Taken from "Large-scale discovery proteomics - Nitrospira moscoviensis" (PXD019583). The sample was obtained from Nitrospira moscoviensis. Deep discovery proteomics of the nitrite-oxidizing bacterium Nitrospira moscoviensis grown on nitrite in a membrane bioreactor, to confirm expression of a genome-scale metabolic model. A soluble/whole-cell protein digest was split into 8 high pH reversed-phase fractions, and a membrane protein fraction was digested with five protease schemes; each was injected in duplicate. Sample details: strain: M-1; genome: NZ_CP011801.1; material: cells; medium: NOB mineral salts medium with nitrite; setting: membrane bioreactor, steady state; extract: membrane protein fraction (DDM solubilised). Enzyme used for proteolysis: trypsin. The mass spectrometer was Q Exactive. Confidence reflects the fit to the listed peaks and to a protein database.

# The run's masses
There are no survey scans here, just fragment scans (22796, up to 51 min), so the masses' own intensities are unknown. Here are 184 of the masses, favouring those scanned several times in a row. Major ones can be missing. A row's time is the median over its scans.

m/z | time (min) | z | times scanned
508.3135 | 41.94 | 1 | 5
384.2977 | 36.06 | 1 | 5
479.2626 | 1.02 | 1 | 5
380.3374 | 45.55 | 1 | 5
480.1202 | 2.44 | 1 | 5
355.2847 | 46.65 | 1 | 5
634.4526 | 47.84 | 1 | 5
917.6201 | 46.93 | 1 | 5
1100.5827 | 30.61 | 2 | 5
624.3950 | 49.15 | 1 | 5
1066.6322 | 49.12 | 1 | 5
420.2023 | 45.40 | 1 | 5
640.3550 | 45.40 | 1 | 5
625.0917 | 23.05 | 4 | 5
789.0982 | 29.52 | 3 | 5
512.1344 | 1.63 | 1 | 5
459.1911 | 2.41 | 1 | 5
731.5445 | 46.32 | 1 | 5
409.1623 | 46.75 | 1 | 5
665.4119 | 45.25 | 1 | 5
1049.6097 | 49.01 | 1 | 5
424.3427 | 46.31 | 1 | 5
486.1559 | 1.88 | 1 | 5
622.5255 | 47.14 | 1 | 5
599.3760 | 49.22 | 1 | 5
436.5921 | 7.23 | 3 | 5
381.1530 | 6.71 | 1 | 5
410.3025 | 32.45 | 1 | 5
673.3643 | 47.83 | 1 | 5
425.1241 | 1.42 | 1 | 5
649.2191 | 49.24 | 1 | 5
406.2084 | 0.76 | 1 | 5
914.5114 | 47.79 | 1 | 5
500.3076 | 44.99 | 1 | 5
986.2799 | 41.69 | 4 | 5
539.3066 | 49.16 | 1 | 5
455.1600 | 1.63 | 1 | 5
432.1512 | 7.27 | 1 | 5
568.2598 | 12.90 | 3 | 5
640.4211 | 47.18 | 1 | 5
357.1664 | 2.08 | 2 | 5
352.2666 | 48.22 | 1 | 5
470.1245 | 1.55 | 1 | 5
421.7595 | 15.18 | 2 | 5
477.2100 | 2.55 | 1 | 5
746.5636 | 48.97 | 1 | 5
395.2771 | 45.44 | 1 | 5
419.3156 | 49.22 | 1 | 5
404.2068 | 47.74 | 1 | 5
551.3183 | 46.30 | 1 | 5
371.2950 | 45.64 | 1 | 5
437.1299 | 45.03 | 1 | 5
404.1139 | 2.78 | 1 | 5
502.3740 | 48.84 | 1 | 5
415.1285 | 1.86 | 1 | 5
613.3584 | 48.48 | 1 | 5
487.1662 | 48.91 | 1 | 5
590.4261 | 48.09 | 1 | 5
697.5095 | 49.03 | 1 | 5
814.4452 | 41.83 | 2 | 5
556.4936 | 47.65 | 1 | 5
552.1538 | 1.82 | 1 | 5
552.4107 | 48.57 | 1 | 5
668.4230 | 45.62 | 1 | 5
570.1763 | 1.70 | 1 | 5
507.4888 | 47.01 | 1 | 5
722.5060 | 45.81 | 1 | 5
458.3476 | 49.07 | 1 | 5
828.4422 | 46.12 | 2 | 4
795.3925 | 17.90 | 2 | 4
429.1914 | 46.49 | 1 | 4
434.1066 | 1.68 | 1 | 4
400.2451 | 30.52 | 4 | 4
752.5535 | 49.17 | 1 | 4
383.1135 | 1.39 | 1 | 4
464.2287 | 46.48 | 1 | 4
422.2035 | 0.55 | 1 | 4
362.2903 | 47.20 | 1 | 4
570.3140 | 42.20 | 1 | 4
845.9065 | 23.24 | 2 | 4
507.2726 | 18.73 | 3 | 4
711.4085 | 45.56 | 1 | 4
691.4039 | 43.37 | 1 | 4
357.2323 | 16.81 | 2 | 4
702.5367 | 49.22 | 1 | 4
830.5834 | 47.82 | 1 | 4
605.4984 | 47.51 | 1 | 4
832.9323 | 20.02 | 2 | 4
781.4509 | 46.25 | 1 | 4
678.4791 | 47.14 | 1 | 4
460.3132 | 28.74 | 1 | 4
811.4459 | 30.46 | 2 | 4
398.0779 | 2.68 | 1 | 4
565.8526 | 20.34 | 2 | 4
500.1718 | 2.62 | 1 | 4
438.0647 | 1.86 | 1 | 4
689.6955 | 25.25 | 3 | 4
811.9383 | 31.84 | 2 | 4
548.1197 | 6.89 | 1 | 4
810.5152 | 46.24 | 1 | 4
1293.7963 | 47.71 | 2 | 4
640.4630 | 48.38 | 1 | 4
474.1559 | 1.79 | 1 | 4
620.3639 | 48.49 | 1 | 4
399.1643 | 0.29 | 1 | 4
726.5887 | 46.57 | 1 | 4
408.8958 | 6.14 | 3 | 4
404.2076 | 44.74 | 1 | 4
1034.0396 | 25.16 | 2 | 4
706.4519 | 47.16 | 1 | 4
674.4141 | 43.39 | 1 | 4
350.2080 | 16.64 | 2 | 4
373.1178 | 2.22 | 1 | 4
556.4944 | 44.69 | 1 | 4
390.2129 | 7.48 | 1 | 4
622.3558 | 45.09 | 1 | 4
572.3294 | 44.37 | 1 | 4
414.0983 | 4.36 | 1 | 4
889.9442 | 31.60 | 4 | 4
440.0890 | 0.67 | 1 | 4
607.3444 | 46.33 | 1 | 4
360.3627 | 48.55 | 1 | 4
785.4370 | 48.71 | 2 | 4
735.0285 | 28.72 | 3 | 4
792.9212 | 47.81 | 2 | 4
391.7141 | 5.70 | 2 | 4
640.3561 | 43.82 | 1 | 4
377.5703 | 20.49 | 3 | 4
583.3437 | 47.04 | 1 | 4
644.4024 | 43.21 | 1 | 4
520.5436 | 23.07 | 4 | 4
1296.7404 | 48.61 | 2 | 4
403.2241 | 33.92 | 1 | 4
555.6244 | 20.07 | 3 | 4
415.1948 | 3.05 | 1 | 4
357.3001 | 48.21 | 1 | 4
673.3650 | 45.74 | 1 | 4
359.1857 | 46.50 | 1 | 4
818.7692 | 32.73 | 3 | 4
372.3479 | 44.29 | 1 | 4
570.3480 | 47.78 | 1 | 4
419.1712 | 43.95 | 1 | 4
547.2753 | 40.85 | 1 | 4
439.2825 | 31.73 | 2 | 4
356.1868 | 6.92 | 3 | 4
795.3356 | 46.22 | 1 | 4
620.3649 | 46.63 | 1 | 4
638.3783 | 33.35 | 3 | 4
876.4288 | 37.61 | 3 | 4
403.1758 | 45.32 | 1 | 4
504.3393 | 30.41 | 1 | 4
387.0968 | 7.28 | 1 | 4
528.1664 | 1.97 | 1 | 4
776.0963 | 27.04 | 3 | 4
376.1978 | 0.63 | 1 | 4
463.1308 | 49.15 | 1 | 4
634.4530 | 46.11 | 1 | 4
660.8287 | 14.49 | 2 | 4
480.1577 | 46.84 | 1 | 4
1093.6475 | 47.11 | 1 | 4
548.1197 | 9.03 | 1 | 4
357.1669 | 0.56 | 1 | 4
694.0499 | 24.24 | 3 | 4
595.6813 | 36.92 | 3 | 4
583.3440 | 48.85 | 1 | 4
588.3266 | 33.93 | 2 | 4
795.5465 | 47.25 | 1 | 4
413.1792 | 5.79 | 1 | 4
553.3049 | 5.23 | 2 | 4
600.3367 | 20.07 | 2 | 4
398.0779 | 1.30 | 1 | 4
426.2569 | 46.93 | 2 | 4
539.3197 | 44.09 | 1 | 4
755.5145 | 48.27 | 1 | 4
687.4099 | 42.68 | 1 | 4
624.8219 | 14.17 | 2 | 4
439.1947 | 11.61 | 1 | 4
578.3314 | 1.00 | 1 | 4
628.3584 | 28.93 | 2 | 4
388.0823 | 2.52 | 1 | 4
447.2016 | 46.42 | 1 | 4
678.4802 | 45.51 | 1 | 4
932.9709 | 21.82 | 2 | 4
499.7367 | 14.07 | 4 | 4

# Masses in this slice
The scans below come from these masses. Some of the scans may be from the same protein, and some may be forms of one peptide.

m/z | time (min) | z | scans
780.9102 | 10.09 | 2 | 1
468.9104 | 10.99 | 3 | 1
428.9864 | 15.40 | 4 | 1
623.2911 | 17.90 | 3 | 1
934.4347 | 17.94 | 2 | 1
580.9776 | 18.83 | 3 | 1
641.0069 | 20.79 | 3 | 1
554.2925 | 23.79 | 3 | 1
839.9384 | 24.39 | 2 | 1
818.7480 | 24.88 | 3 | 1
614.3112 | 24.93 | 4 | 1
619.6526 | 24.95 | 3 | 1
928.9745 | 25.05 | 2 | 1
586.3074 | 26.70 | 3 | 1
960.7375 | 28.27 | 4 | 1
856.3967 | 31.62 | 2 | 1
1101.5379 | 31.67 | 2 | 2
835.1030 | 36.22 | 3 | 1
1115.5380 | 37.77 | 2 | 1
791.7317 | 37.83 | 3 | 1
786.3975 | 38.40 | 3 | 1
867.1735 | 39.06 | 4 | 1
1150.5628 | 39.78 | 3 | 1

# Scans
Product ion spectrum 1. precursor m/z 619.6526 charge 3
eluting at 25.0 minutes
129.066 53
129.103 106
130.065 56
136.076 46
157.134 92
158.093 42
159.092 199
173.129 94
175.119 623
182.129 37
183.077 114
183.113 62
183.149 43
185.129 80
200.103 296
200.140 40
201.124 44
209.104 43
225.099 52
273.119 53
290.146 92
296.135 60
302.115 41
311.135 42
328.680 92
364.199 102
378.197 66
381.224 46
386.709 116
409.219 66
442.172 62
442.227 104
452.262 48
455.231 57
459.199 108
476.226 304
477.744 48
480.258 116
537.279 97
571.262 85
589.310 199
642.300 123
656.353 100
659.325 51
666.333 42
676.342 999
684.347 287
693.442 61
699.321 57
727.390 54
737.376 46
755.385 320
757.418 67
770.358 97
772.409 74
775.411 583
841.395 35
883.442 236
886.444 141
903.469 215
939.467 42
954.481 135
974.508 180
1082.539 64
Top candidate: LASHAGFAQAQVSLWDR
Match probability: 99%
Also possible: none
From: Putative Vitamin B12 transporter BtuB (NITMOv2_1830, A0A0K2GBC1)
Peak annotations:
- 175.119: y1
- 290.146: y2
- 476.226: y3
- 589.310: y4
- 676.342: y5
- 775.411: y6
- 903.469: y7
- 974.508: y8
- 185.129: b2
- 409.219: b4
- 480.258: b5
- 537.279: b6
- 684.347: b7
- 755.385: b8
- 378.197: b8++
- 883.442: b9
- 442.227: b9++
- 954.481: b10
- 477.744: b10++
- 1082.539: b11
- 158.093: y1-NH3
- 273.119: y2-NH3
- 459.199: y3-NH3
- 886.444: y7-NH3
- 666.333: b7-H2O
- 737.376: b8-H2O
- 157.134: a2
- 381.224: a4
- 452.262: a5
- 656.353: a7
- 727.390: a8
- 129.066: internal-AG
- 173.129: internal-SL-CO
- 183.113: internal-SL-H2O
- 200.103: internal-AQ
- 201.124: internal-SL
- 209.104: internal-HA
- 225.099: internal-SH
- 296.135: internal-ASH
- 302.115: internal-WD
- 159.092: Imm-W

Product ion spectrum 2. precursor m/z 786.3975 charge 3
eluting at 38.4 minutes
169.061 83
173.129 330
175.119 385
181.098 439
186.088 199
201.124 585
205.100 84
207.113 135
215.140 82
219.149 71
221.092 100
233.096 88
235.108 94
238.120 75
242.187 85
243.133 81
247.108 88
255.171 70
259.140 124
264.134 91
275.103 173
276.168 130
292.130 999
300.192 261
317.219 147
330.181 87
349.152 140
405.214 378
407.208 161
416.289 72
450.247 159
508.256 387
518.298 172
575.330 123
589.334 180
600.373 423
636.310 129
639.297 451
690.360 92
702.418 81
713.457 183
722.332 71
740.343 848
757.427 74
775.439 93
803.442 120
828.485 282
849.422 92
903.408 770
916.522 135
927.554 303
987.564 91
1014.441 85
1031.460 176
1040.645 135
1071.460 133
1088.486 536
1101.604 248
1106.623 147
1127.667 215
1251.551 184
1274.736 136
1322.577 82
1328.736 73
Top candidate: YQIIKELFAYGQYTMTMTR
Match probability: 99%
Also possible: none
From: Putative Vitamin B12 transporter BtuB (NITMOv2_1830, A0A0K2GBC1)
Peak annotations:
- 175.119: y1
- 276.168: y2
- 407.208: y3
- 508.256: y4
- 639.297: y5
- 740.343: y6
- 903.408: y7
- 1031.460: y8
- 1088.486: y9
- 1251.551: y10
- 1322.577: y11
- 292.130: b2
- 405.214: b3
- 518.298: b4
- 775.439: b6
- 1106.623: b9
- 259.140: y2-NH3
- 722.332: y6-H2O
- 1014.441: y8-NH3
- 1071.460: y9-NH3
- 275.103: b2-NH3
- 757.427: b6-H2O
- 264.134: a2
- 186.088: internal-GQ
- 205.100: internal-TM-CO
- 207.113: internal-AY-CO
- 215.140: internal-EL-CO
- 221.092: internal-YG
- 233.096: internal-TM
- 235.108: internal-AY
- 242.187: internal-IK
- 243.133: internal-EL
- 349.152: internal-YGQ

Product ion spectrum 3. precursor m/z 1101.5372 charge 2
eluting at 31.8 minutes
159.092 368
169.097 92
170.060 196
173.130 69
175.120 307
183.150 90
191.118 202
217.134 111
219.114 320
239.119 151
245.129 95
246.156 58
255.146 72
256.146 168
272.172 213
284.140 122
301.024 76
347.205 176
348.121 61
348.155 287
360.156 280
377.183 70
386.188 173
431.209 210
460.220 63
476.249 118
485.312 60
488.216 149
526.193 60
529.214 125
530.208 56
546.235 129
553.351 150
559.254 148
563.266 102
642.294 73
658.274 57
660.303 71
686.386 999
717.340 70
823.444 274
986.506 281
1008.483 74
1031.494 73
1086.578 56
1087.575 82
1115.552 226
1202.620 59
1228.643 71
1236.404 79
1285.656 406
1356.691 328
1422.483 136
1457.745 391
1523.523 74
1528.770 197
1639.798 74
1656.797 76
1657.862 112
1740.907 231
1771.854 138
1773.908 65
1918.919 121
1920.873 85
Top candidate: WPFDQATAGLEYHPIETAR
Match probability: 99%
Also possible: none
From: Putative Vitamin B12 transporter BtuB (NITMOv2_1830, A0A0K2GBC1)
Peak annotations:
- 175.120: y1
- 246.156: y2
- 347.205: y3
- 476.249: y4
- 686.386: y6
- 823.444: y7
- 986.506: y8
- 1115.552: y9
- 1228.643: y10
- 1285.656: y11
- 1356.691: y12
- 1457.745: y13
- 1528.770: y14
- 1771.854: y16
- 1918.919: y17
- 1008.483: y18++
- 284.140: b2
- 431.209: b3
- 546.235: b4
- 1639.798: y15-NH3
- 256.146: a2
- 217.134: internal-PF-CO
- 245.129: internal-PF
- 360.156: internal-PFD
- 488.216: internal-PFDQ
- 559.254: internal-PFDQA
- 660.303: internal-PFDQAT
- 159.092: Imm-W

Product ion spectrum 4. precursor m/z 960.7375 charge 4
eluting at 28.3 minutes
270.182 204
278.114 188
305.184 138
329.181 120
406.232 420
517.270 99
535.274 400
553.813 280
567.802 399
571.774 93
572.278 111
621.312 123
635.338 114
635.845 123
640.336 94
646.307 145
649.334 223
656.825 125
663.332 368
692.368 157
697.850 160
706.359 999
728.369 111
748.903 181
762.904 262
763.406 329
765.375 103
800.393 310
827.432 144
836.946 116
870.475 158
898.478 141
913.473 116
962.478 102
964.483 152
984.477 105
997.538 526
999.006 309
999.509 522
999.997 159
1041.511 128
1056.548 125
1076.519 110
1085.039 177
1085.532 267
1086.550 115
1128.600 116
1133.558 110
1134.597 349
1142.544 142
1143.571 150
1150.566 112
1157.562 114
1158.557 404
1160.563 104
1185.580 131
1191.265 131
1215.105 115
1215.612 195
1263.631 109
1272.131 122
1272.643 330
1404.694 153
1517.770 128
Top candidate: VAVTGGIRQDHYNIFGDATTYRVTAGYLHQETGTK
Match probability: 99%
Also possible: none
From: Putative Vitamin B12 transporter BtuB (NITMOv2_1830, A0A0K2GBC1)
Peak annotations:
- 305.184: y3
- 406.232: y4
- 535.274: y5
- 663.332: y6
- 800.393: y7
- 913.473: y8
- 1076.519: y9
- 1133.558: y10
- 1404.694: y13
- 999.006: y18++
- 1085.039: y20++
- 1158.557: y21++
- 1215.105: y22++
- 1272.131: y23++
- 270.182: b3
- 997.538: b10
- 1134.597: b11
- 567.802: b11++
- 649.334: b12++
- 706.359: b13++
- 762.904: b14++
- 517.270: y5-H2O
- 646.307: y6-NH3
- 1263.631: y23-NH3++
- 640.336: b12-H2O++
- 697.850: b13-NH3++
- 827.432: b15-H2O++
- 999.509: b19-H2O++
- 999.997: b19-NH3++
- 278.114: internal-YN
- 329.181: internal-AVTG
- 763.406: b14++ isotope
- 1085.532: y20++ isotope
- 1215.612: y22++ isotope
- 1272.643: y23++ isotope

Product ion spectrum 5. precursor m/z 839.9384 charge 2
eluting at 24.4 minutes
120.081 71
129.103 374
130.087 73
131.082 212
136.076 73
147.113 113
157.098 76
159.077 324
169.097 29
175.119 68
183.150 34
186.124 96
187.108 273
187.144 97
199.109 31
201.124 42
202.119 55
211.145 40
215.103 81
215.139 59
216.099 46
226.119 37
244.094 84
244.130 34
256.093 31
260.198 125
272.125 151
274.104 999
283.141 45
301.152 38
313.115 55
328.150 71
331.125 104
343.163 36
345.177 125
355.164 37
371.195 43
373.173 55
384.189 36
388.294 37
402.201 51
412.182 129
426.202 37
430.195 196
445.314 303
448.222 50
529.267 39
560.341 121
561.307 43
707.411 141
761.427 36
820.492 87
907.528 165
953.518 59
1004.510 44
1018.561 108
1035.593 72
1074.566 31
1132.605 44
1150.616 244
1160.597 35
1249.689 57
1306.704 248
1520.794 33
Top candidate: SADVGVDQSLFDGKLK
Match probability: 99%
Also possible: none
From: Putative Vitamin B12 transporter BtuB (NITMOv2_1830, A0A0K2GBC1)
Peak annotations:
- 147.113: y1
- 260.198: y2
- 388.294: y3
- 445.314: y4
- 560.341: y5
- 707.411: y6
- 820.492: y7
- 907.528: y8
- 1035.593: y9
- 1150.616: y10
- 1249.689: y11
- 1306.704: y12
- 1520.794: y14
- 159.077: b2
- 274.104: b3
- 373.173: b4
- 430.195: b5
- 529.267: b6
- 129.103: y1-H2O
- 130.087: y1-NH3
- 1018.561: y9-NH3
- 1132.605: y10-H2O
- 256.093: b3-H2O
- 355.164: b4-H2O
- 412.182: b5-H2O
- 131.082: a2
- 345.177: a4
- 402.201: a5
- 157.098: internal-VG
- 186.124: internal-GK
- 187.108: internal-DV-CO
- 201.124: internal-SL
- 215.103: internal-DV
- 216.099: internal-QS
- 244.094: internal-DQ
- 272.125: internal-DVG
- 301.152: internal-DGK
- 313.115: internal-DQS-H2O
- 331.125: internal-DQS
- 343.163: internal-VDQ
- 371.195: internal-DVGV
- 448.222: internal-FDGK
- 120.081: Imm-F

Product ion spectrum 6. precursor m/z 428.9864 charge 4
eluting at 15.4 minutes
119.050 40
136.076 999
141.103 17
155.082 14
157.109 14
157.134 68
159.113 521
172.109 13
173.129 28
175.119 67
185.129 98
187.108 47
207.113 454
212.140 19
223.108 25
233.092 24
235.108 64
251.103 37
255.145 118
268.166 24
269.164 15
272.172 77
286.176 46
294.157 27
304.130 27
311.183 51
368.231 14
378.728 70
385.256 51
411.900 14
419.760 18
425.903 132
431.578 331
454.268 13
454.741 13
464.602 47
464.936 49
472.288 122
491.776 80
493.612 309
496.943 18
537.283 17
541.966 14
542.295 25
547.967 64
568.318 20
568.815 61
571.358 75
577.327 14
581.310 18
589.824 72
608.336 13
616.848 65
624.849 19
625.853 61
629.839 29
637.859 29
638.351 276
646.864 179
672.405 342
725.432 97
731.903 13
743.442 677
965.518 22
Top candidate: AYSVPGRPENTRLPR
Match probability: 99%
Also possible: none
From: Putative Vitamin B12 transporter BtuB (NITMOv2_1830, A0A0K2GBC1)
Peak annotations:
- 175.119: y1
- 272.172: y2
- 385.256: y3
- 378.728: y6++
- 491.776: y8++
- 646.864: y11++
- 431.578: y11+++
- 464.602: y12+++
- 493.612: y13+++
- 547.967: y14+++
- 235.108: b2
- 157.109: y1-H2O
- 255.145: y2-NH3
- 368.231: y3-NH3
- 965.518: y8-NH3
- 589.824: y10-NH3++
- 637.859: y11-H2O++
- 638.351: y11-NH3++
- 304.130: b3-H2O
- 207.113: a2
- 155.082: internal-PG
- 159.113: internal-SV-CO
- 187.108: internal-SV
- 223.108: internal-YS-CO
- 233.092: internal-YS-H2O
- 251.103: internal-YS
- 311.183: internal-PGR
- 537.283: internal-PGRPE
- 136.076: Imm-Y
- 464.936: y12+++ isotope

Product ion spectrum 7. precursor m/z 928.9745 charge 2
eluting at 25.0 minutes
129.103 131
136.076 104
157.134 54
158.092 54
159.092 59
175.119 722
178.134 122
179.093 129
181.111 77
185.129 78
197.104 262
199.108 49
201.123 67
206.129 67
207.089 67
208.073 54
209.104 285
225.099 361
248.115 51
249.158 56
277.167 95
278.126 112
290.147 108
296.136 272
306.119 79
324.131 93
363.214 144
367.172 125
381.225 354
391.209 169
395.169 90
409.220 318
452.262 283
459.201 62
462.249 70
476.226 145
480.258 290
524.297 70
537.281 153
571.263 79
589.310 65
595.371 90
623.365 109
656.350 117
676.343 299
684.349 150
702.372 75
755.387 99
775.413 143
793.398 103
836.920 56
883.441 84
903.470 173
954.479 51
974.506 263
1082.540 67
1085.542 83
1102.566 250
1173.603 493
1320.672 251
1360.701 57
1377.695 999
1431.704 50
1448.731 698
Same neutral mass as scan 1, in a different charge state and at about the same time. The peaks in common include scan 1's y1, y2, y3, y4, y5, y6, y7 and y8.
Top candidate: LASHAGFAQAQVSLWDR
Match probability: 99%
Also possible: none
From: Putative Vitamin B12 transporter BtuB (NITMOv2_1830, A0A0K2GBC1)
Peak annotations:
- 175.119: y1
- 290.147: y2
- 476.226: y3
- 589.310: y4
- 676.343: y5
- 775.413: y6
- 903.470: y7
- 974.506: y8
- 1102.566: y9
- 1173.603: y10
- 1320.672: y11
- 1377.695: y12
- 1448.731: y13
- 793.398: y14++
- 836.920: y15++
- 185.129: b2
- 409.220: b4
- 480.258: b5
- 537.281: b6
- 684.349: b7
- 755.387: b8
- 883.441: b9
- 954.479: b10
- 1082.540: b11
- 158.092: y1-NH3
- 459.201: y3-NH3
- 1085.542: y9-NH3
- 1431.704: y13-NH3
- 391.209: b4-H2O
- 462.249: b5-H2O
- 157.134: a2
- 381.225: a4
- 452.262: a5
- 656.350: a7
- 197.104: internal-SH-CO
- 201.123: internal-SL
- 207.089: internal-SH-H2O
- 209.104: internal-HA
- 225.099: internal-SH
- 278.126: internal-ASH-H2O
- 296.136: internal-ASH
- 367.172: internal-ASHA
- 159.092: Imm-W

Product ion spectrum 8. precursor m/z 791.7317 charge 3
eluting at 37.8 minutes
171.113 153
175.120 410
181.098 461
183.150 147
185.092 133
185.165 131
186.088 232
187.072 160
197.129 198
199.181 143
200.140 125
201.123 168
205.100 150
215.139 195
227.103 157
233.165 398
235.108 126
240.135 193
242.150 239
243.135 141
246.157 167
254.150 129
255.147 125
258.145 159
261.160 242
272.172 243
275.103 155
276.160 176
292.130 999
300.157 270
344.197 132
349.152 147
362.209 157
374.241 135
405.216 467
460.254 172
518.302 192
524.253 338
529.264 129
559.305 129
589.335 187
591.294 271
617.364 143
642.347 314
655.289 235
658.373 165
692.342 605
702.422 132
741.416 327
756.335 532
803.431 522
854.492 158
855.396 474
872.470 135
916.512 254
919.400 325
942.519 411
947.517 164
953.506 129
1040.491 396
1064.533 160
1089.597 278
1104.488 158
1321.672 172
Against scan 2, this peptide measures about 16.00 Da heavier. The peaks in common include scan 2's b2, b3, b4 and y1. Shifted by that mass: that scan's y4 to 524.253, y5 to 655.289, y6 to 756.335, y7 to 919.400, y9 to 1104.488.
Top candidate: YQIIKELFAYGQYTMTM[+15.9949]TR
Match probability: 95%
Also possible: none
From: Putative Vitamin B12 transporter BtuB (NITMOv2_1830, A0A0K2GBC1)
Peak annotations:
- 175.120: y1
- 524.253: y4
- 655.289: y5
- 756.335: y6
- 919.400: y7
- 1104.488: y9
- 292.130: b2
- 405.216: b3
- 518.302: b4
- 460.254: y4-CH4SO
- 591.294: y5-CH4SO
- 692.342: y6-CH4SO
- 855.396: y14-H2O++
- 275.103: b2-NH3
- 1089.597: b9-NH3
- 1040.491: b17-H2O++
- 349.152: internal-YGQ

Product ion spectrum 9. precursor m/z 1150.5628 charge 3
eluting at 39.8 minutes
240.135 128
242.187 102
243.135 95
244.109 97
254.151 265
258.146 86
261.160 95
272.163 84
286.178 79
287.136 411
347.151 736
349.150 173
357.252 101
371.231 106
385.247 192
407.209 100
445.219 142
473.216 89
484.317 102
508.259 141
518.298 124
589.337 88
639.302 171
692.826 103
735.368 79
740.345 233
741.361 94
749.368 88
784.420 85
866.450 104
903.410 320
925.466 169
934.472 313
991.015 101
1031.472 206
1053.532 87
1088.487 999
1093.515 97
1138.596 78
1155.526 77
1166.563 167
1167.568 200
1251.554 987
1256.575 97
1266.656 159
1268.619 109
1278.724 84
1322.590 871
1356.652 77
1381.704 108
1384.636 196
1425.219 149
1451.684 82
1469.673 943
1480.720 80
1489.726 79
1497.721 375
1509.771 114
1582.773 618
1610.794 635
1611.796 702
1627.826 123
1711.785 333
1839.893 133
Against scan 2, the neutral mass is about 1092.50 Da heavier. Recurring here: scan 2's y4, y5, y6, y7, y8, y9, y10 and y11. Shifted by that mass: that scan's b2 to 1384.636 (b11 here), b3 to 1497.721 (b12 here), b4 to 1610.794 (b13 here).
Top candidate: TQGWETSFRYQIIKELFAYGQYTMTMTR
Match probability: 99%
Also possible: none
From: Putative Vitamin B12 transporter BtuB (NITMOv2_1830, A0A0K2GBC1)
Peak annotations:
- 407.209: y3
- 508.259: y4
- 639.302: y5
- 740.345: y6
- 903.410: y7
- 1031.472: y8
- 1088.487: y9
- 1251.554: y10
- 1322.590: y11
- 1469.673: y12
- 1711.785: y14
- 1839.893: y15
- 287.136: b3
- 473.216: b4
- 1093.515: b9
- 1256.575: b10
- 1384.636: b11
- 692.826: b11++
- 1497.721: b12
- 749.368: b12++
- 1610.794: b13
- 934.472: b15++
- 991.015: b16++
- 1480.720: y24-NH3++
- 925.466: b15-H2O++
- 445.219: a4
- 240.135: internal-KE-H2O
- 242.187: internal-IK
- 243.135: internal-EL
- 244.109: internal-GW
- 258.146: internal-KE
- 261.160: internal-LF
- 349.150: internal-YGQ
- 371.231: internal-IKE
- 484.317: internal-IIKE
- 518.298: internal-YQII
- 1611.796: b13 isotope

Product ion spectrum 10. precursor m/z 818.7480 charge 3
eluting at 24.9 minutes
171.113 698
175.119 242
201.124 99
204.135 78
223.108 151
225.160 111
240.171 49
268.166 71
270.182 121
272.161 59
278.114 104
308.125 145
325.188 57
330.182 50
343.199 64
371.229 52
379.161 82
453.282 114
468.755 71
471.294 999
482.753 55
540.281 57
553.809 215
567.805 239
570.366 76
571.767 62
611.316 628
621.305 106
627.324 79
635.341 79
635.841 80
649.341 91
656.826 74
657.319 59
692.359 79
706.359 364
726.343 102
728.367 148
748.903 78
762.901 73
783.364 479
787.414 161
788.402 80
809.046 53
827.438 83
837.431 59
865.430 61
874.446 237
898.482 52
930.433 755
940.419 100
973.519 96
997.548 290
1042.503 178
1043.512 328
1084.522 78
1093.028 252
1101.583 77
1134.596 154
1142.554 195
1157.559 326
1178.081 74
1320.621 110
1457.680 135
Relative to scan 4, this peptide measures about 1385.70 Da lighter. Shared peaks include that scan's b3, b10, b11, b11++, b12++, b13++ and b14++.
Top candidate: VAVTGGIRQDHYNIFGDATTYR
Match probability: 99%
Also possible: none
From: Putative Vitamin B12 transporter BtuB (NITMOv2_1830, A0A0K2GBC1)
Peak annotations:
- 175.119: y1
- 540.281: y4
- 611.316: y5
- 726.343: y6
- 783.364: y7
- 930.433: y8
- 1043.512: y9
- 1157.559: y10
- 1320.621: y11
- 1457.680: y12
- 1042.503: y18++
- 1093.028: y19++
- 1142.554: y20++
- 1178.081: y21++
- 171.113: b2
- 270.182: b3
- 371.229: b4
- 997.548: b10
- 1134.596: b11
- 567.805: b11++
- 649.341: b12++
- 706.359: b13++
- 762.901: b14++
- 1084.522: y19-NH3++
- 201.124: internal-VT
- 272.161: internal-AVT
- 278.114: internal-YN

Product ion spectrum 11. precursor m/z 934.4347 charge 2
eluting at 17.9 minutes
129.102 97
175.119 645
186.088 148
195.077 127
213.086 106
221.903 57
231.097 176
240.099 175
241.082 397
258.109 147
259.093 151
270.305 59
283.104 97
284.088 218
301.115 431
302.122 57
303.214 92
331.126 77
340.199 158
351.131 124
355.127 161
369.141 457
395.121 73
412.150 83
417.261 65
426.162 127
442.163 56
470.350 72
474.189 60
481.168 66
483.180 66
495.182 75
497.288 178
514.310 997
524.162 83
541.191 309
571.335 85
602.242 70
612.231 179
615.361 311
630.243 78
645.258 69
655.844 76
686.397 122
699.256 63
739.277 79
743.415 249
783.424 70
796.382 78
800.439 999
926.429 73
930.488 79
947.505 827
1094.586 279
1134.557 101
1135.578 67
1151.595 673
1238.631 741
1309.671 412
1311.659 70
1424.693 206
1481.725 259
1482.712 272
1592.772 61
Top candidate: EEQGDASGFFGGATPNKR
Match probability: 99%
Also possible: none
From: Putative Vitamin B12 transporter BtuB (NITMOv2_1830, A0A0K2GBC1)
Peak annotations:
- 175.119: y1
- 303.214: y2
- 417.261: y3
- 514.310: y4
- 615.361: y5
- 686.397: y6
- 743.415: y7
- 800.439: y8
- 947.505: y9
- 1094.586: y10
- 1151.595: y11
- 1238.631: y12
- 1309.671: y13
- 1424.693: y14
- 1481.725: y15
- 259.093: b2
- 630.243: b6
- 497.288: y4-NH3
- 783.424: y8-NH3
- 930.488: y9-NH3
- 1134.557: y11-NH3
- 1592.772: y16-NH3
- 796.382: y16-H2O++
- 241.082: b2-H2O
- 369.141: b3-H2O
- 426.162: b4-H2O
- 541.191: b5-H2O
- 612.231: b6-H2O
- 699.256: b7-H2O
- 231.097: a2
- 602.242: a6
- 186.088: internal-QG
- 240.099: internal-EQ-H2O
- 258.109: internal-EQ
- 301.115: internal-QGD
- 331.126: internal-GDAS
- 340.199: internal-PNK

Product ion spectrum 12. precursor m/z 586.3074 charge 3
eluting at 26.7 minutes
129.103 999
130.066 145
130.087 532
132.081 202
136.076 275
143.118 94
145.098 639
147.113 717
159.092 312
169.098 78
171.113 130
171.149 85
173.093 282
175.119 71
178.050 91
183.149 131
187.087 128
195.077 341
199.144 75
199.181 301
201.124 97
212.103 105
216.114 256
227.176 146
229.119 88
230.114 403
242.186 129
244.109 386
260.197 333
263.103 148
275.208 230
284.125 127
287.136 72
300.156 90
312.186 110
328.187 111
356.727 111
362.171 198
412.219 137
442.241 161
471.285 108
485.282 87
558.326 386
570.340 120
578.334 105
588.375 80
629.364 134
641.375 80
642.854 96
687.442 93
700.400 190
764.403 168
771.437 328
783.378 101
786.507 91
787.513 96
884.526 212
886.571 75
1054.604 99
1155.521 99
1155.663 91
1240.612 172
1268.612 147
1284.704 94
Top candidate: TQGWETSFRYQIIK
Match probability: 99%
Also possible: none
From: Putative Vitamin B12 transporter BtuB (NITMOv2_1830, A0A0K2GBC1)
Peak annotations:
- 147.113: y1
- 260.197: y2
- 1054.604: y8
- 1155.663: y9
- 578.334: y9++
- 1284.704: y10
- 642.854: y10++
- 764.403: y12++
- 230.114: b2
- 287.136: b3
- 129.103: y1-H2O
- 130.087: y1-NH3
- 242.186: y2-H2O
- 212.103: b2-H2O
- 136.076: Imm-Y
- 159.092: Imm-W

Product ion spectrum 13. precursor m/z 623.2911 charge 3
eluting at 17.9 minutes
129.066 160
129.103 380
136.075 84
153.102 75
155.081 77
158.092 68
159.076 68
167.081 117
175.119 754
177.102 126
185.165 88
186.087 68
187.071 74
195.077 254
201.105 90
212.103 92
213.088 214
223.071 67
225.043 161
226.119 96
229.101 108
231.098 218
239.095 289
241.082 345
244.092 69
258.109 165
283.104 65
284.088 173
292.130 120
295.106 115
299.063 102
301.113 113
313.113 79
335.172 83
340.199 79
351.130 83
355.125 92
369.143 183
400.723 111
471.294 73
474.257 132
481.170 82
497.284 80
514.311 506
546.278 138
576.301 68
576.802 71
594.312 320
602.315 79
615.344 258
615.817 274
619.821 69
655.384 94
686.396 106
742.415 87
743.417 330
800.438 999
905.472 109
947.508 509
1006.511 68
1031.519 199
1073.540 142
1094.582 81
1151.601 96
Same neutral mass as scan 11, at another charge and at about the same time. Shared peaks include scan 11's y1, y4, y6, y7, y8, y9, y10 and y11.
Top candidate: EEQGDASGFFGGATPNKR
Match probability: 99%
Also possible: none
From: Putative Vitamin B12 transporter BtuB (NITMOv2_1830, A0A0K2GBC1)
Peak annotations:
- 175.119: y1
- 514.311: y4
- 686.396: y6
- 743.417: y7
- 800.438: y8
- 400.723: y8++
- 947.508: y9
- 474.257: y9++
- 1094.582: y10
- 1151.601: y11
- 576.301: y11++
- 619.821: y12++
- 158.092: y1-NH3
- 497.284: y4-NH3
- 241.082: b2-H2O
- 369.143: b3-H2O
- 231.098: a2
- 129.066: internal-GA
- 159.076: internal-AS
- 186.087: internal-QG
- 187.071: internal-DA
- 212.103: internal-PN
- 244.092: internal-GDA
- 258.109: internal-EQ
- 292.130: internal-SGF
- 301.113: internal-QGD
- 340.199: internal-PNK
- 576.802: y11++ isotope

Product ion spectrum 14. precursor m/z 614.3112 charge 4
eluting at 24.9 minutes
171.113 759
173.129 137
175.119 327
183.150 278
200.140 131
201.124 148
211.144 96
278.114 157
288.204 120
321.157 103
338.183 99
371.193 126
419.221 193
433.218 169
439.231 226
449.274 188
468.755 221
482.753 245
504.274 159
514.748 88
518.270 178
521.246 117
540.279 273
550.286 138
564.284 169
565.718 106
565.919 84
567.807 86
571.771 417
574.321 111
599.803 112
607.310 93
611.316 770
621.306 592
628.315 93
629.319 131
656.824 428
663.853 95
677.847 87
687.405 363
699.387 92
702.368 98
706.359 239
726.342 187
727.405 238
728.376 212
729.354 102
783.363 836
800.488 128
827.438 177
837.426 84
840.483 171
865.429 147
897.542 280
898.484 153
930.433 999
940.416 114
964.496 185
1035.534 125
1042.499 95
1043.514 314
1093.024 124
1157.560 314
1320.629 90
The same neutral mass as scan 10, in a different charge state and at about the same time. Recurring here: scan 10's y6, y7, y8, y9, y10, y11, y18++ and y19++.
Top candidate: VAVTGGIRQDHYNIFGDATTYR
Match probability: 99%
Also possible: none
From: Putative Vitamin B12 transporter BtuB (NITMOv2_1830, A0A0K2GBC1)
Peak annotations:
- 175.119: y1
- 338.183: y2
- 439.231: y3
- 540.279: y4
- 611.316: y5
- 726.342: y6
- 783.363: y7
- 930.433: y8
- 1043.514: y9
- 1157.560: y10
- 1320.629: y11
- 1042.499: y18++
- 1093.024: y19++
- 171.113: b2
- 567.807: b11++
- 706.359: b13++
- 321.157: y2-NH3
- 173.129: internal-VT-CO
- 201.124: internal-VT
- 278.114: internal-YN

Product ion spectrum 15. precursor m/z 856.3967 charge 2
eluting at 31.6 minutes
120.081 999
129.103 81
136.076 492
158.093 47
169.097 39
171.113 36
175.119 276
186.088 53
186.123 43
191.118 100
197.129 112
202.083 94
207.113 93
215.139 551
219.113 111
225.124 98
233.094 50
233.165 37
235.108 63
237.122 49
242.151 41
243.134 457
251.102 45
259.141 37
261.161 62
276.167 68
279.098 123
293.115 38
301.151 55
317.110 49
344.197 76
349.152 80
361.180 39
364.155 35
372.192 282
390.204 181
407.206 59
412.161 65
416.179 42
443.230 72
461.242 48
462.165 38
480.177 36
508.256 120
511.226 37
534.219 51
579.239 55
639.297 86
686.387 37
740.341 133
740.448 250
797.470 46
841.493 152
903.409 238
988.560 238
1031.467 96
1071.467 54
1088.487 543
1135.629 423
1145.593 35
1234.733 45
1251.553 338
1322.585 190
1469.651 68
Compared with scan 2, this peptide measures about 645.39 Da lighter. The peaks in common include that scan's y4, y5, y6, y7, y8, y9, y10 and y11. Shifted by that mass: that scan's b9 to 461.242 (b4 here).
Top candidate: ELFAYGQYTMTMTR
Match probability: 99%
Also possible: none
From: Putative Vitamin B12 transporter BtuB (NITMOv2_1830, A0A0K2GBC1)
Peak annotations:
- 175.119: y1
- 276.167: y2
- 407.206: y3
- 508.256: y4
- 639.297: y5
- 740.341: y6
- 903.409: y7
- 1031.467: y8
- 1088.487: y9
- 1251.553: y10
- 1322.585: y11
- 1469.651: y12
- 243.134: b2
- 390.204: b3
- 461.242: b4
- 158.093: y1-NH3
- 259.141: y2-NH3
- 1071.467: y9-NH3
- 225.124: b2-H2O
- 372.192: b3-H2O
- 443.230: b4-H2O
- 215.139: a2
- 186.088: internal-GQ
- 191.118: internal-FA-CO
- 207.113: internal-AY-CO
- 219.113: internal-FA
- 233.094: internal-TM
- 233.165: internal-LF-CO
- 235.108: internal-AY
- 261.161: internal-LF
- 349.152: internal-YGQ
- 120.081: Imm-F
- 136.076: Imm-Y

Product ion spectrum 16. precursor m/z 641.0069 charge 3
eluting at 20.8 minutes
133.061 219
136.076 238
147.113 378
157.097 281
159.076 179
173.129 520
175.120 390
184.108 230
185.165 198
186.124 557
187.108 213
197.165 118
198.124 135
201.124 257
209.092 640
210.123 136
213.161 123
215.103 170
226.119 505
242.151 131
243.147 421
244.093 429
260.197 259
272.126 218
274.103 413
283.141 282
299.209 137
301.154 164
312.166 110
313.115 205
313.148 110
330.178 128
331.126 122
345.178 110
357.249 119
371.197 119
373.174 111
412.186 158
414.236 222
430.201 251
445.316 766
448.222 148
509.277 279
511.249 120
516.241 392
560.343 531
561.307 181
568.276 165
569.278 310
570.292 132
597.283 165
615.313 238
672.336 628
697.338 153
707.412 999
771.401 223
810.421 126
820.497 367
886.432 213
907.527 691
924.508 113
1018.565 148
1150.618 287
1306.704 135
Compared with scan 5, the neutral mass is about 242.14 Da heavier. Shared peaks include scan 5's y2, y4, y5, y6, y7, y8, y10 and y12. Moved by the same mass: that scan's b3 to 516.241 (b5 here), b4 to 615.313 (b6 here), b5 to 672.336 (b7 here), b6 to 771.401 (b8 here).
Top candidate: NKSADVGVDQSLFDGKLK
Match probability: 99%
Also possible: none
From: Putative Vitamin B12 transporter BtuB (NITMOv2_1830, A0A0K2GBC1)
Peak annotations:
- 147.113: y1
- 260.197: y2
- 445.316: y4
- 560.343: y5
- 707.412: y6
- 820.497: y7
- 907.527: y8
- 1150.618: y10
- 1306.704: y12
- 243.147: b2
- 330.178: b3
- 516.241: b5
- 615.313: b6
- 672.336: b7
- 771.401: b8
- 886.432: b9
- 1018.565: y9-NH3
- 226.119: b2-NH3
- 312.166: b3-H2O
- 313.148: b3-NH3
- 157.097: internal-VG
- 159.076: internal-SA
- 173.129: internal-SL-CO
- 186.124: internal-GK
- 187.108: internal-DV-CO
- 201.124: internal-SL
- 215.103: internal-DV
- 244.093: internal-DQ
- 272.126: internal-DVG
- 274.103: internal-SAD
- 299.209: internal-GKL
- 301.154: internal-DGK
- 313.115: internal-DQS-H2O
- 331.126: internal-DQS
- 371.197: internal-DVGV
- 373.174: internal-SADV
- 414.236: internal-DGKL
- 448.222: internal-FDGK

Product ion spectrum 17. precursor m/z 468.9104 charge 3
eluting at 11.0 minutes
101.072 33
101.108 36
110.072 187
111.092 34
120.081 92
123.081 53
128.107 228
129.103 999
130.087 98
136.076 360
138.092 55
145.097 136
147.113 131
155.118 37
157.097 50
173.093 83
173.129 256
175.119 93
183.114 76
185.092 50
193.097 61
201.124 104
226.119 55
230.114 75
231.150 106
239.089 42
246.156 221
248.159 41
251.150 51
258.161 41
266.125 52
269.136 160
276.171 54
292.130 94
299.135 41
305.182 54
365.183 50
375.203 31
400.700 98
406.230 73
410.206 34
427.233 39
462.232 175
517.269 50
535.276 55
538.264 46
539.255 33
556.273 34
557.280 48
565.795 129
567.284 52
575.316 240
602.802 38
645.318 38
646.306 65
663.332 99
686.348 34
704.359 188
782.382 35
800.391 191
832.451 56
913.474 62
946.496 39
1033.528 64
Relative to scan 4, this peptide measures about 2435.21 Da lighter. Shared peaks include that scan's y3, y4, y5, y6, y7 and y8.
Top candidate: VTAGYLHQETGTK
Match probability: 99%
Also possible: none
From: Putative Vitamin B12 transporter BtuB (NITMOv2_1830, A0A0K2GBC1)
Peak annotations:
- 147.113: y1
- 248.159: y2
- 305.182: y3
- 406.230: y4
- 535.276: y5
- 663.332: y6
- 800.391: y7
- 400.700: y7++
- 913.474: y8
- 567.284: y10++
- 602.802: y11++
- 201.124: b2
- 129.103: y1-H2O
- 130.087: y1-NH3
- 645.318: y6-H2O
- 646.306: y6-NH3
- 782.382: y7-H2O
- 183.114: b2-H2O
- 173.129: a2
- 230.114: internal-TAG
- 292.130: internal-AGY
- 101.072: Imm-Q
- 101.108: Imm-K
- 110.072: Imm-H
- 136.076: Imm-Y
Likely co-fragmented peptide: KFPSNKELSEAR/3 at m/z 469.25, with y1 175.119, y2 246.156, b2 276.171, y4 462.232, y5 575.316, y6 704.359, y7 832.451, y8 946.496, y9 1033.528

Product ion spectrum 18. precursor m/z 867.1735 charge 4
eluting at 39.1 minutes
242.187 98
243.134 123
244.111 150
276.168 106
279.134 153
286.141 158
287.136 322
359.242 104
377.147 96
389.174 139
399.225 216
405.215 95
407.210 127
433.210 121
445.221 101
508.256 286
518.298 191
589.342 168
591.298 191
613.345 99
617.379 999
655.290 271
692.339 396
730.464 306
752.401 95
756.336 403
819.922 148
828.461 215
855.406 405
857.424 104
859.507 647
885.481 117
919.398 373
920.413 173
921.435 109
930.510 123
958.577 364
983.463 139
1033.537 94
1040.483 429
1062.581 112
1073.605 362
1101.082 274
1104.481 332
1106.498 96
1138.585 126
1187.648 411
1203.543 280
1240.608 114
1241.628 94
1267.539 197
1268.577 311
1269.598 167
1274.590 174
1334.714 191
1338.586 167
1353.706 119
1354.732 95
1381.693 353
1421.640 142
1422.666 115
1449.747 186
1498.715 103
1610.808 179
Relative to scan 9, the neutral mass is about 16.00 Da heavier. Recurring here: that scan's b3, b13, y3 and y4. Shifted by that mass: scan 9's y5 to 655.290, y6 to 756.336, y7 to 919.398, y9 to 1104.481, y10 to 1267.539.
Top candidate: TQGWETSFRYQIIKELFAYGQYTM[+15.9949]TMTR
Match probability: 90%
Also possible: none
From: Putative Vitamin B12 transporter BtuB (NITMOv2_1830, A0A0K2GBC1)
Peak annotations:
- 276.168: y2
- 407.210: y3
- 508.256: y4
- 655.290: y5
- 756.336: y6
- 919.398: y7
- 1104.481: y9
- 1267.539: y10
- 1338.586: y11
- 287.136: b3
- 1610.808: b13
- 692.339: y6-CH4SO
- 855.406: y7-CH4SO
- 983.463: y8-CH4SO
- 1040.483: y9-CH4SO
- 1203.543: y10-CH4SO
- 1274.590: y11-CH4SO
- 405.215: internal-YQI
- 518.298: internal-YQII

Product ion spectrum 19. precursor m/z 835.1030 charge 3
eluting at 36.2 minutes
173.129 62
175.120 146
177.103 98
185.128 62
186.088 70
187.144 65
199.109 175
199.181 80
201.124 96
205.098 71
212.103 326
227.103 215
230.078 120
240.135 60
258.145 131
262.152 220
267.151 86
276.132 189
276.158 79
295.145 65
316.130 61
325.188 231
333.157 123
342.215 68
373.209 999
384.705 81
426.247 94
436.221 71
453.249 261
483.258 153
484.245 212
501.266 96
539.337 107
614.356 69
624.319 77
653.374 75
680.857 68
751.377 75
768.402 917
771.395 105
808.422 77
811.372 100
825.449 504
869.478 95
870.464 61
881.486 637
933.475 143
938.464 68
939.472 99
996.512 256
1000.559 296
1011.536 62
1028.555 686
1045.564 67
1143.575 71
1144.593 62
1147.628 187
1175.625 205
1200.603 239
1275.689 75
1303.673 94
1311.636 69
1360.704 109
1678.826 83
Top candidate: RAPTLNDLFFQGFGNPNLQPEK
Match probability: 99%
Also possible: none
From: Putative Vitamin B12 transporter BtuB (NITMOv2_1830, A0A0K2GBC1)
Peak annotations:
- 276.158: y2
- 373.209: y3
- 501.266: y4
- 614.356: y5
- 825.449: y7
- 996.512: y9
- 1143.575: y10
- 1200.603: y11
- 426.247: b4
- 539.337: b5
- 653.374: b6
- 768.402: b7
- 384.705: b7++
- 881.486: b8
- 1028.555: b9
- 1175.625: b10
- 1303.673: b11
- 1360.704: b12
- 680.857: b12++
- 1678.826: b15
- 258.145: y2-H2O
- 483.258: y4-H2O
- 484.245: y4-NH3
- 808.422: y7-NH3
- 1311.636: y12-NH3
- 751.377: b7-NH3
- 1011.536: b9-NH3
- 1000.559: a9
- 1147.628: a10
- 1275.689: a11
- 177.103: internal-GF-CO
- 186.088: internal-QG
- 199.109: internal-PT
- 205.098: internal-GF
- 212.103: internal-NP
- 227.103: internal-PE
- 230.078: internal-ND
- 267.151: internal-FF-CO
- 295.145: internal-FF
- 325.188: internal-PNL
- 333.157: internal-FQG
- 453.249: internal-PNLQ

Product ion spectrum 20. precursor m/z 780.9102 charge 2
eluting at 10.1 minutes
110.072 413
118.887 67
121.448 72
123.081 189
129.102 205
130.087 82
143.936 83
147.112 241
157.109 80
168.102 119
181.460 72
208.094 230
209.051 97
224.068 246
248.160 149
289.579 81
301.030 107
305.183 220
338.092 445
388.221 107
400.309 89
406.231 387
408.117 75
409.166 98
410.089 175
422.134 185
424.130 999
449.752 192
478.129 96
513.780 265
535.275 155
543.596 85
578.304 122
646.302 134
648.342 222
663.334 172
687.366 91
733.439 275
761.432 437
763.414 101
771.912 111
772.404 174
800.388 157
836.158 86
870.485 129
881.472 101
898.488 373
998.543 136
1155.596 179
Relative to scan 17, the neutral mass is about 156.10 Da heavier. Shared peaks include scan 17's y1, y2, y3, y4, y5, y6 and y7.
Top candidate: RVTAGYLHQETGTK
Match probability: 99%
Also possible: none
From: Putative Vitamin B12 transporter BtuB (NITMOv2_1830, A0A0K2GBC1)
Peak annotations:
- 147.112: y1
- 248.160: y2
- 305.183: y3
- 406.231: y4
- 535.275: y5
- 663.334: y6
- 800.388: y7
- 648.342: b6
- 761.432: b7
- 898.488: b8
- 449.752: b8++
- 513.780: b9++
- 1155.596: b10
- 578.304: b10++
- 129.102: y1-H2O
- 130.087: y1-NH3
- 388.221: y4-H2O
- 646.302: y6-NH3
- 881.472: b8-NH3
- 733.439: a7
- 771.912: precursor-H2O++
- 772.404: precursor-NH3++
- 110.072: Imm-H

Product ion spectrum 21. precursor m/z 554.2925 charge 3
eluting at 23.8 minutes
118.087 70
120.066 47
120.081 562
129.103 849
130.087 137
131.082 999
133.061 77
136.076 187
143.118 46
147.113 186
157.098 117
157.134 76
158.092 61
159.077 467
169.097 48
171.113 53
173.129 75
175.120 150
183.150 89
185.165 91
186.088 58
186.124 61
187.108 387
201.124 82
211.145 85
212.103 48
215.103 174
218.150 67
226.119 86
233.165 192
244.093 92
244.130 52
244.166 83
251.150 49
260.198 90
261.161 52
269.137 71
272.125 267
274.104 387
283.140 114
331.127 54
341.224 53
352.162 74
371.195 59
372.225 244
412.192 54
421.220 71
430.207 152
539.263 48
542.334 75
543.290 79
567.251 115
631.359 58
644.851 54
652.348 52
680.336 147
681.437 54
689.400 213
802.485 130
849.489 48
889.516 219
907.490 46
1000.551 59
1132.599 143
Relative to scan 5, the neutral mass is about 18.01 Da lighter. Recurring here: scan 5's b2, b3, y1 and y2. Moved by the same mass: scan 5's y5 to 542.334, y6 to 689.400, y7 to 802.485, y8 to 889.516, y10 to 1132.599.
Top candidate: SADVGVDQSLFD[-18.0106]GKLK
Match probability: 85%
Also possible: none
From: Putative Vitamin B12 transporter BtuB (NITMOv2_1830, A0A0K2GBC1)
Peak annotations:
- 147.113: y1
- 260.198: y2
- 542.334: y5
- 689.400: y6
- 802.485: y7
- 889.516: y8
- 1132.599: y10
- 644.851: y12++
- 159.077: b2
- 274.104: b3
- 129.103: y1-H2O
- 130.087: y1-NH3
- 1000.551: y9-NH3
- 131.082: a2
- 157.098: internal-VG
- 173.129: internal-SL-CO
- 186.124: internal-GK
- 187.108: internal-DV-CO
- 201.124: internal-SL
- 215.103: internal-DV
- 233.165: internal-LF-CO
- 244.093: internal-DQ
- 261.161: internal-LF
- 272.125: internal-DVG
- 283.140: internal-D[-18.0106]GK
- 331.127: internal-DQS
- 371.195: internal-DVGV
- 430.207: internal-FD[-18.0106]GK
- 120.081: Imm-F

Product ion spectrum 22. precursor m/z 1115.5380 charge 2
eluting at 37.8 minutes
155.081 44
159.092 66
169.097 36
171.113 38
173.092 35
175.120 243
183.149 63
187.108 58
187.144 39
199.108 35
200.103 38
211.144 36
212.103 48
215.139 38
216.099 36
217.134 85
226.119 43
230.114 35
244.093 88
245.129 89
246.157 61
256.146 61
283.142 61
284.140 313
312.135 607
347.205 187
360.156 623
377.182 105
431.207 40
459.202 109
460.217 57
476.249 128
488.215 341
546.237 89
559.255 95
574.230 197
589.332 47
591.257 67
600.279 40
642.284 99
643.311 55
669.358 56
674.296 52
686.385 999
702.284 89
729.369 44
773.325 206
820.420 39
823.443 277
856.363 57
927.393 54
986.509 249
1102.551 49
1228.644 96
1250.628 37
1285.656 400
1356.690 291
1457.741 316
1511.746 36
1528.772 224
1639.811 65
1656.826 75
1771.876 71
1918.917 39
Compared with scan 3, the neutral mass is about 28.00 Da heavier. Shared peaks include scan 3's y8, y10, y11, y12, y13, y14, y16 and y17. Shifted by that mass: scan 3's b2 to 312.135, b3 to 459.202, b4 to 574.230.
Top candidate: [+27.9949]-WPFDQATAGLEYHPIETAR
Match probability: 90%
Also possible: none
From: Putative Vitamin B12 transporter BtuB (NITMOv2_1830, A0A0K2GBC1)
Peak annotations:
- 175.120: y1
- 246.157: y2
- 347.205: y3
- 476.249: y4
- 589.332: y5
- 686.385: y6
- 823.443: y7
- 986.509: y8
- 1228.644: y10
- 1285.656: y11
- 1356.690: y12
- 1457.741: y13
- 729.369: y13++
- 1528.772: y14
- 1656.826: y15
- 1771.876: y16
- 1918.917: y17
- 312.135: b2
- 459.202: b3
- 574.230: b4
- 702.284: b5
- 773.325: b6
- 669.358: y6-NH3
- 1511.746: y14-NH3
- 1639.811: y15-NH3
- 820.420: y15-NH3++
- 856.363: b7-H2O
- 927.393: b8-H2O
- 284.140: a2
- 431.207: a3
- 546.237: a4
- 674.296: a5
- 155.081: internal-AT-H2O
- 171.113: internal-GL
- 173.092: internal-AT
- 183.149: internal-PI-CO
- 200.103: internal-QA
- 211.144: internal-PI
- 212.103: internal-TAG-H2O
- 216.099: internal-DQ-CO
- 217.134: internal-PF-CO
- 230.114: internal-TAG
- 244.093: internal-DQ
- 245.129: internal-PF
- 360.156: internal-PFD
- 488.215: internal-PFDQ
- 559.255: internal-PFDQA
- 159.092: Imm-W

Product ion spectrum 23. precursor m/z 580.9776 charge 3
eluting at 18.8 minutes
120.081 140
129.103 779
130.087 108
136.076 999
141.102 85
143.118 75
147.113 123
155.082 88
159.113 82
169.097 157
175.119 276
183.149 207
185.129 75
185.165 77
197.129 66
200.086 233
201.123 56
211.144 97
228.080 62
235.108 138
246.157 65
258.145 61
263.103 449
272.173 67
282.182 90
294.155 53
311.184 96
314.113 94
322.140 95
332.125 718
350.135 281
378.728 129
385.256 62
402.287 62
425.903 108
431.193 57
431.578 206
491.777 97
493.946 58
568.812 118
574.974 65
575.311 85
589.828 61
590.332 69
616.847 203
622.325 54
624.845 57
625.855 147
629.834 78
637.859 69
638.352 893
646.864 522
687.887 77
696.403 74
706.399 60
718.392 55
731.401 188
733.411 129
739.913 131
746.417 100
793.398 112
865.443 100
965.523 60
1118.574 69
Compared with scan 6, this peptide measures about 27.99 Da heavier. The peaks in common include that scan's y1, y2, y3, y6++, y8++ and y11++. Moved by the same mass: scan 6's b2 to 263.103.
Top candidate: [+27.9949]-AYSVPGRPENTRLPR
Match probability: 85%
Also possible: none
From: Putative Vitamin B12 transporter BtuB (NITMOv2_1830, A0A0K2GBC1)
Peak annotations:
- 175.119: y1
- 272.173: y2
- 385.256: y3
- 378.728: y6++
- 491.777: y8++
- 646.864: y11++
- 696.403: y12++
- 739.913: y13++
- 263.103: b2
- 350.135: b3
- 965.523: y8-NH3
- 589.828: y10-NH3++
- 637.859: y11-H2O++
- 638.352: y11-NH3++
- 687.887: y12-NH3++
- 731.401: y13-NH3++
- 332.125: b3-H2O
- 431.193: b4-H2O
- 235.108: a2
- 322.140: a3
- 574.974: precursor-H2O+++
- 155.082: internal-PG
- 183.149: internal-LP-CO
- 197.129: internal-VP
- 211.144: internal-LP
- 311.184: internal-PGR
- 136.076: Imm-Y
- 575.311: precursor-H2O+++ isotope
- 590.332: y10-NH3++ isotope

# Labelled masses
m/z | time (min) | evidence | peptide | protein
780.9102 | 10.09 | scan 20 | RVTAGYLHQETGTK | Putative Vitamin B12 transporter BtuB (A0A0K2GBC1)
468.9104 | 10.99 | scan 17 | VTAGYLHQETGTK | Putative Vitamin B12 transporter BtuB (A0A0K2GBC1)
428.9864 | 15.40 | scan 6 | AYSVPGRPENTRLPR | Putative Vitamin B12 transporter BtuB (A0A0K2GBC1)
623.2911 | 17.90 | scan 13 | EEQGDASGFFGGATPNKR | Putative Vitamin B12 transporter BtuB (A0A0K2GBC1)
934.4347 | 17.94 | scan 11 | EEQGDASGFFGGATPNKR | Putative Vitamin B12 transporter BtuB (A0A0K2GBC1)
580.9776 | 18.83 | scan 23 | [+27.9949]-AYSVPGRPENTRLPR | Putative Vitamin B12 transporter BtuB (A0A0K2GBC1)
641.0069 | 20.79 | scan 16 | NKSADVGVDQSLFDGKLK | Putative Vitamin B12 transporter BtuB (A0A0K2GBC1)
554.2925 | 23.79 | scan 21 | SADVGVDQSLFD[-18.0106]GKLK | Putative Vitamin B12 transporter BtuB (A0A0K2GBC1)
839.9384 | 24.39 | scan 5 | SADVGVDQSLFDGKLK | Putative Vitamin B12 transporter BtuB (A0A0K2GBC1)
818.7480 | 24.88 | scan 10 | VAVTGGIRQDHYNIFGDATTYR | Putative Vitamin B12 transporter BtuB (A0A0K2GBC1)
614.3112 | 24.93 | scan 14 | VAVTGGIRQDHYNIFGDATTYR | Putative Vitamin B12 transporter BtuB (A0A0K2GBC1)
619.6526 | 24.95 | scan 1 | LASHAGFAQAQVSLWDR | Putative Vitamin B12 transporter BtuB (A0A0K2GBC1)
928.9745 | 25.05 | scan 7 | LASHAGFAQAQVSLWDR | Putative Vitamin B12 transporter BtuB (A0A0K2GBC1)
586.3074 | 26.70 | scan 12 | TQGWETSFRYQIIK | Putative Vitamin B12 transporter BtuB (A0A0K2GBC1)
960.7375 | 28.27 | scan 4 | VAVTGGIRQDHYNIFGDATTYRVTAGYLHQETGTK | Putative Vitamin B12 transporter BtuB (A0A0K2GBC1)
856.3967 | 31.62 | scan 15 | ELFAYGQYTMTMTR | Putative Vitamin B12 transporter BtuB (A0A0K2GBC1)
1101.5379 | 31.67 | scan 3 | WPFDQATAGLEYHPIETAR | Putative Vitamin B12 transporter BtuB (A0A0K2GBC1)
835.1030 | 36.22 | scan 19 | RAPTLNDLFFQGFGNPNLQPEK | Putative Vitamin B12 transporter BtuB (A0A0K2GBC1)
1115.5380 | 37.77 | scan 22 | [+27.9949]-WPFDQATAGLEYHPIETAR | Putative Vitamin B12 transporter BtuB (A0A0K2GBC1)
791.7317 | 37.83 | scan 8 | YQIIKELFAYGQYTMTM[+15.9949]TR | Putative Vitamin B12 transporter BtuB (A0A0K2GBC1)
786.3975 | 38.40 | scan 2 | YQIIKELFAYGQYTMTMTR | Putative Vitamin B12 transporter BtuB (A0A0K2GBC1)
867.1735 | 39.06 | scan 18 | TQGWETSFRYQIIKELFAYGQYTM[+15.9949]TMTR | Putative Vitamin B12 transporter BtuB (A0A0K2GBC1)
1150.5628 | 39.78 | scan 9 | TQGWETSFRYQIIKELFAYGQYTMTMTR | Putative Vitamin B12 transporter BtuB (A0A0K2GBC1)

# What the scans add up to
- Scans 1, 2, 3, 4, 5, 6, 7, 8, 9, 10, 11, 12, 13, 14, 15, 16, 17, 18, 19, 20, 21, 22 and 23: 15 peptides of Putative Vitamin B12 transporter BtuB (NITMOv2_1830, A0A0K2GBC1). These scans cover residues 378-447, 457-496 and 537-598 of its 674 residues.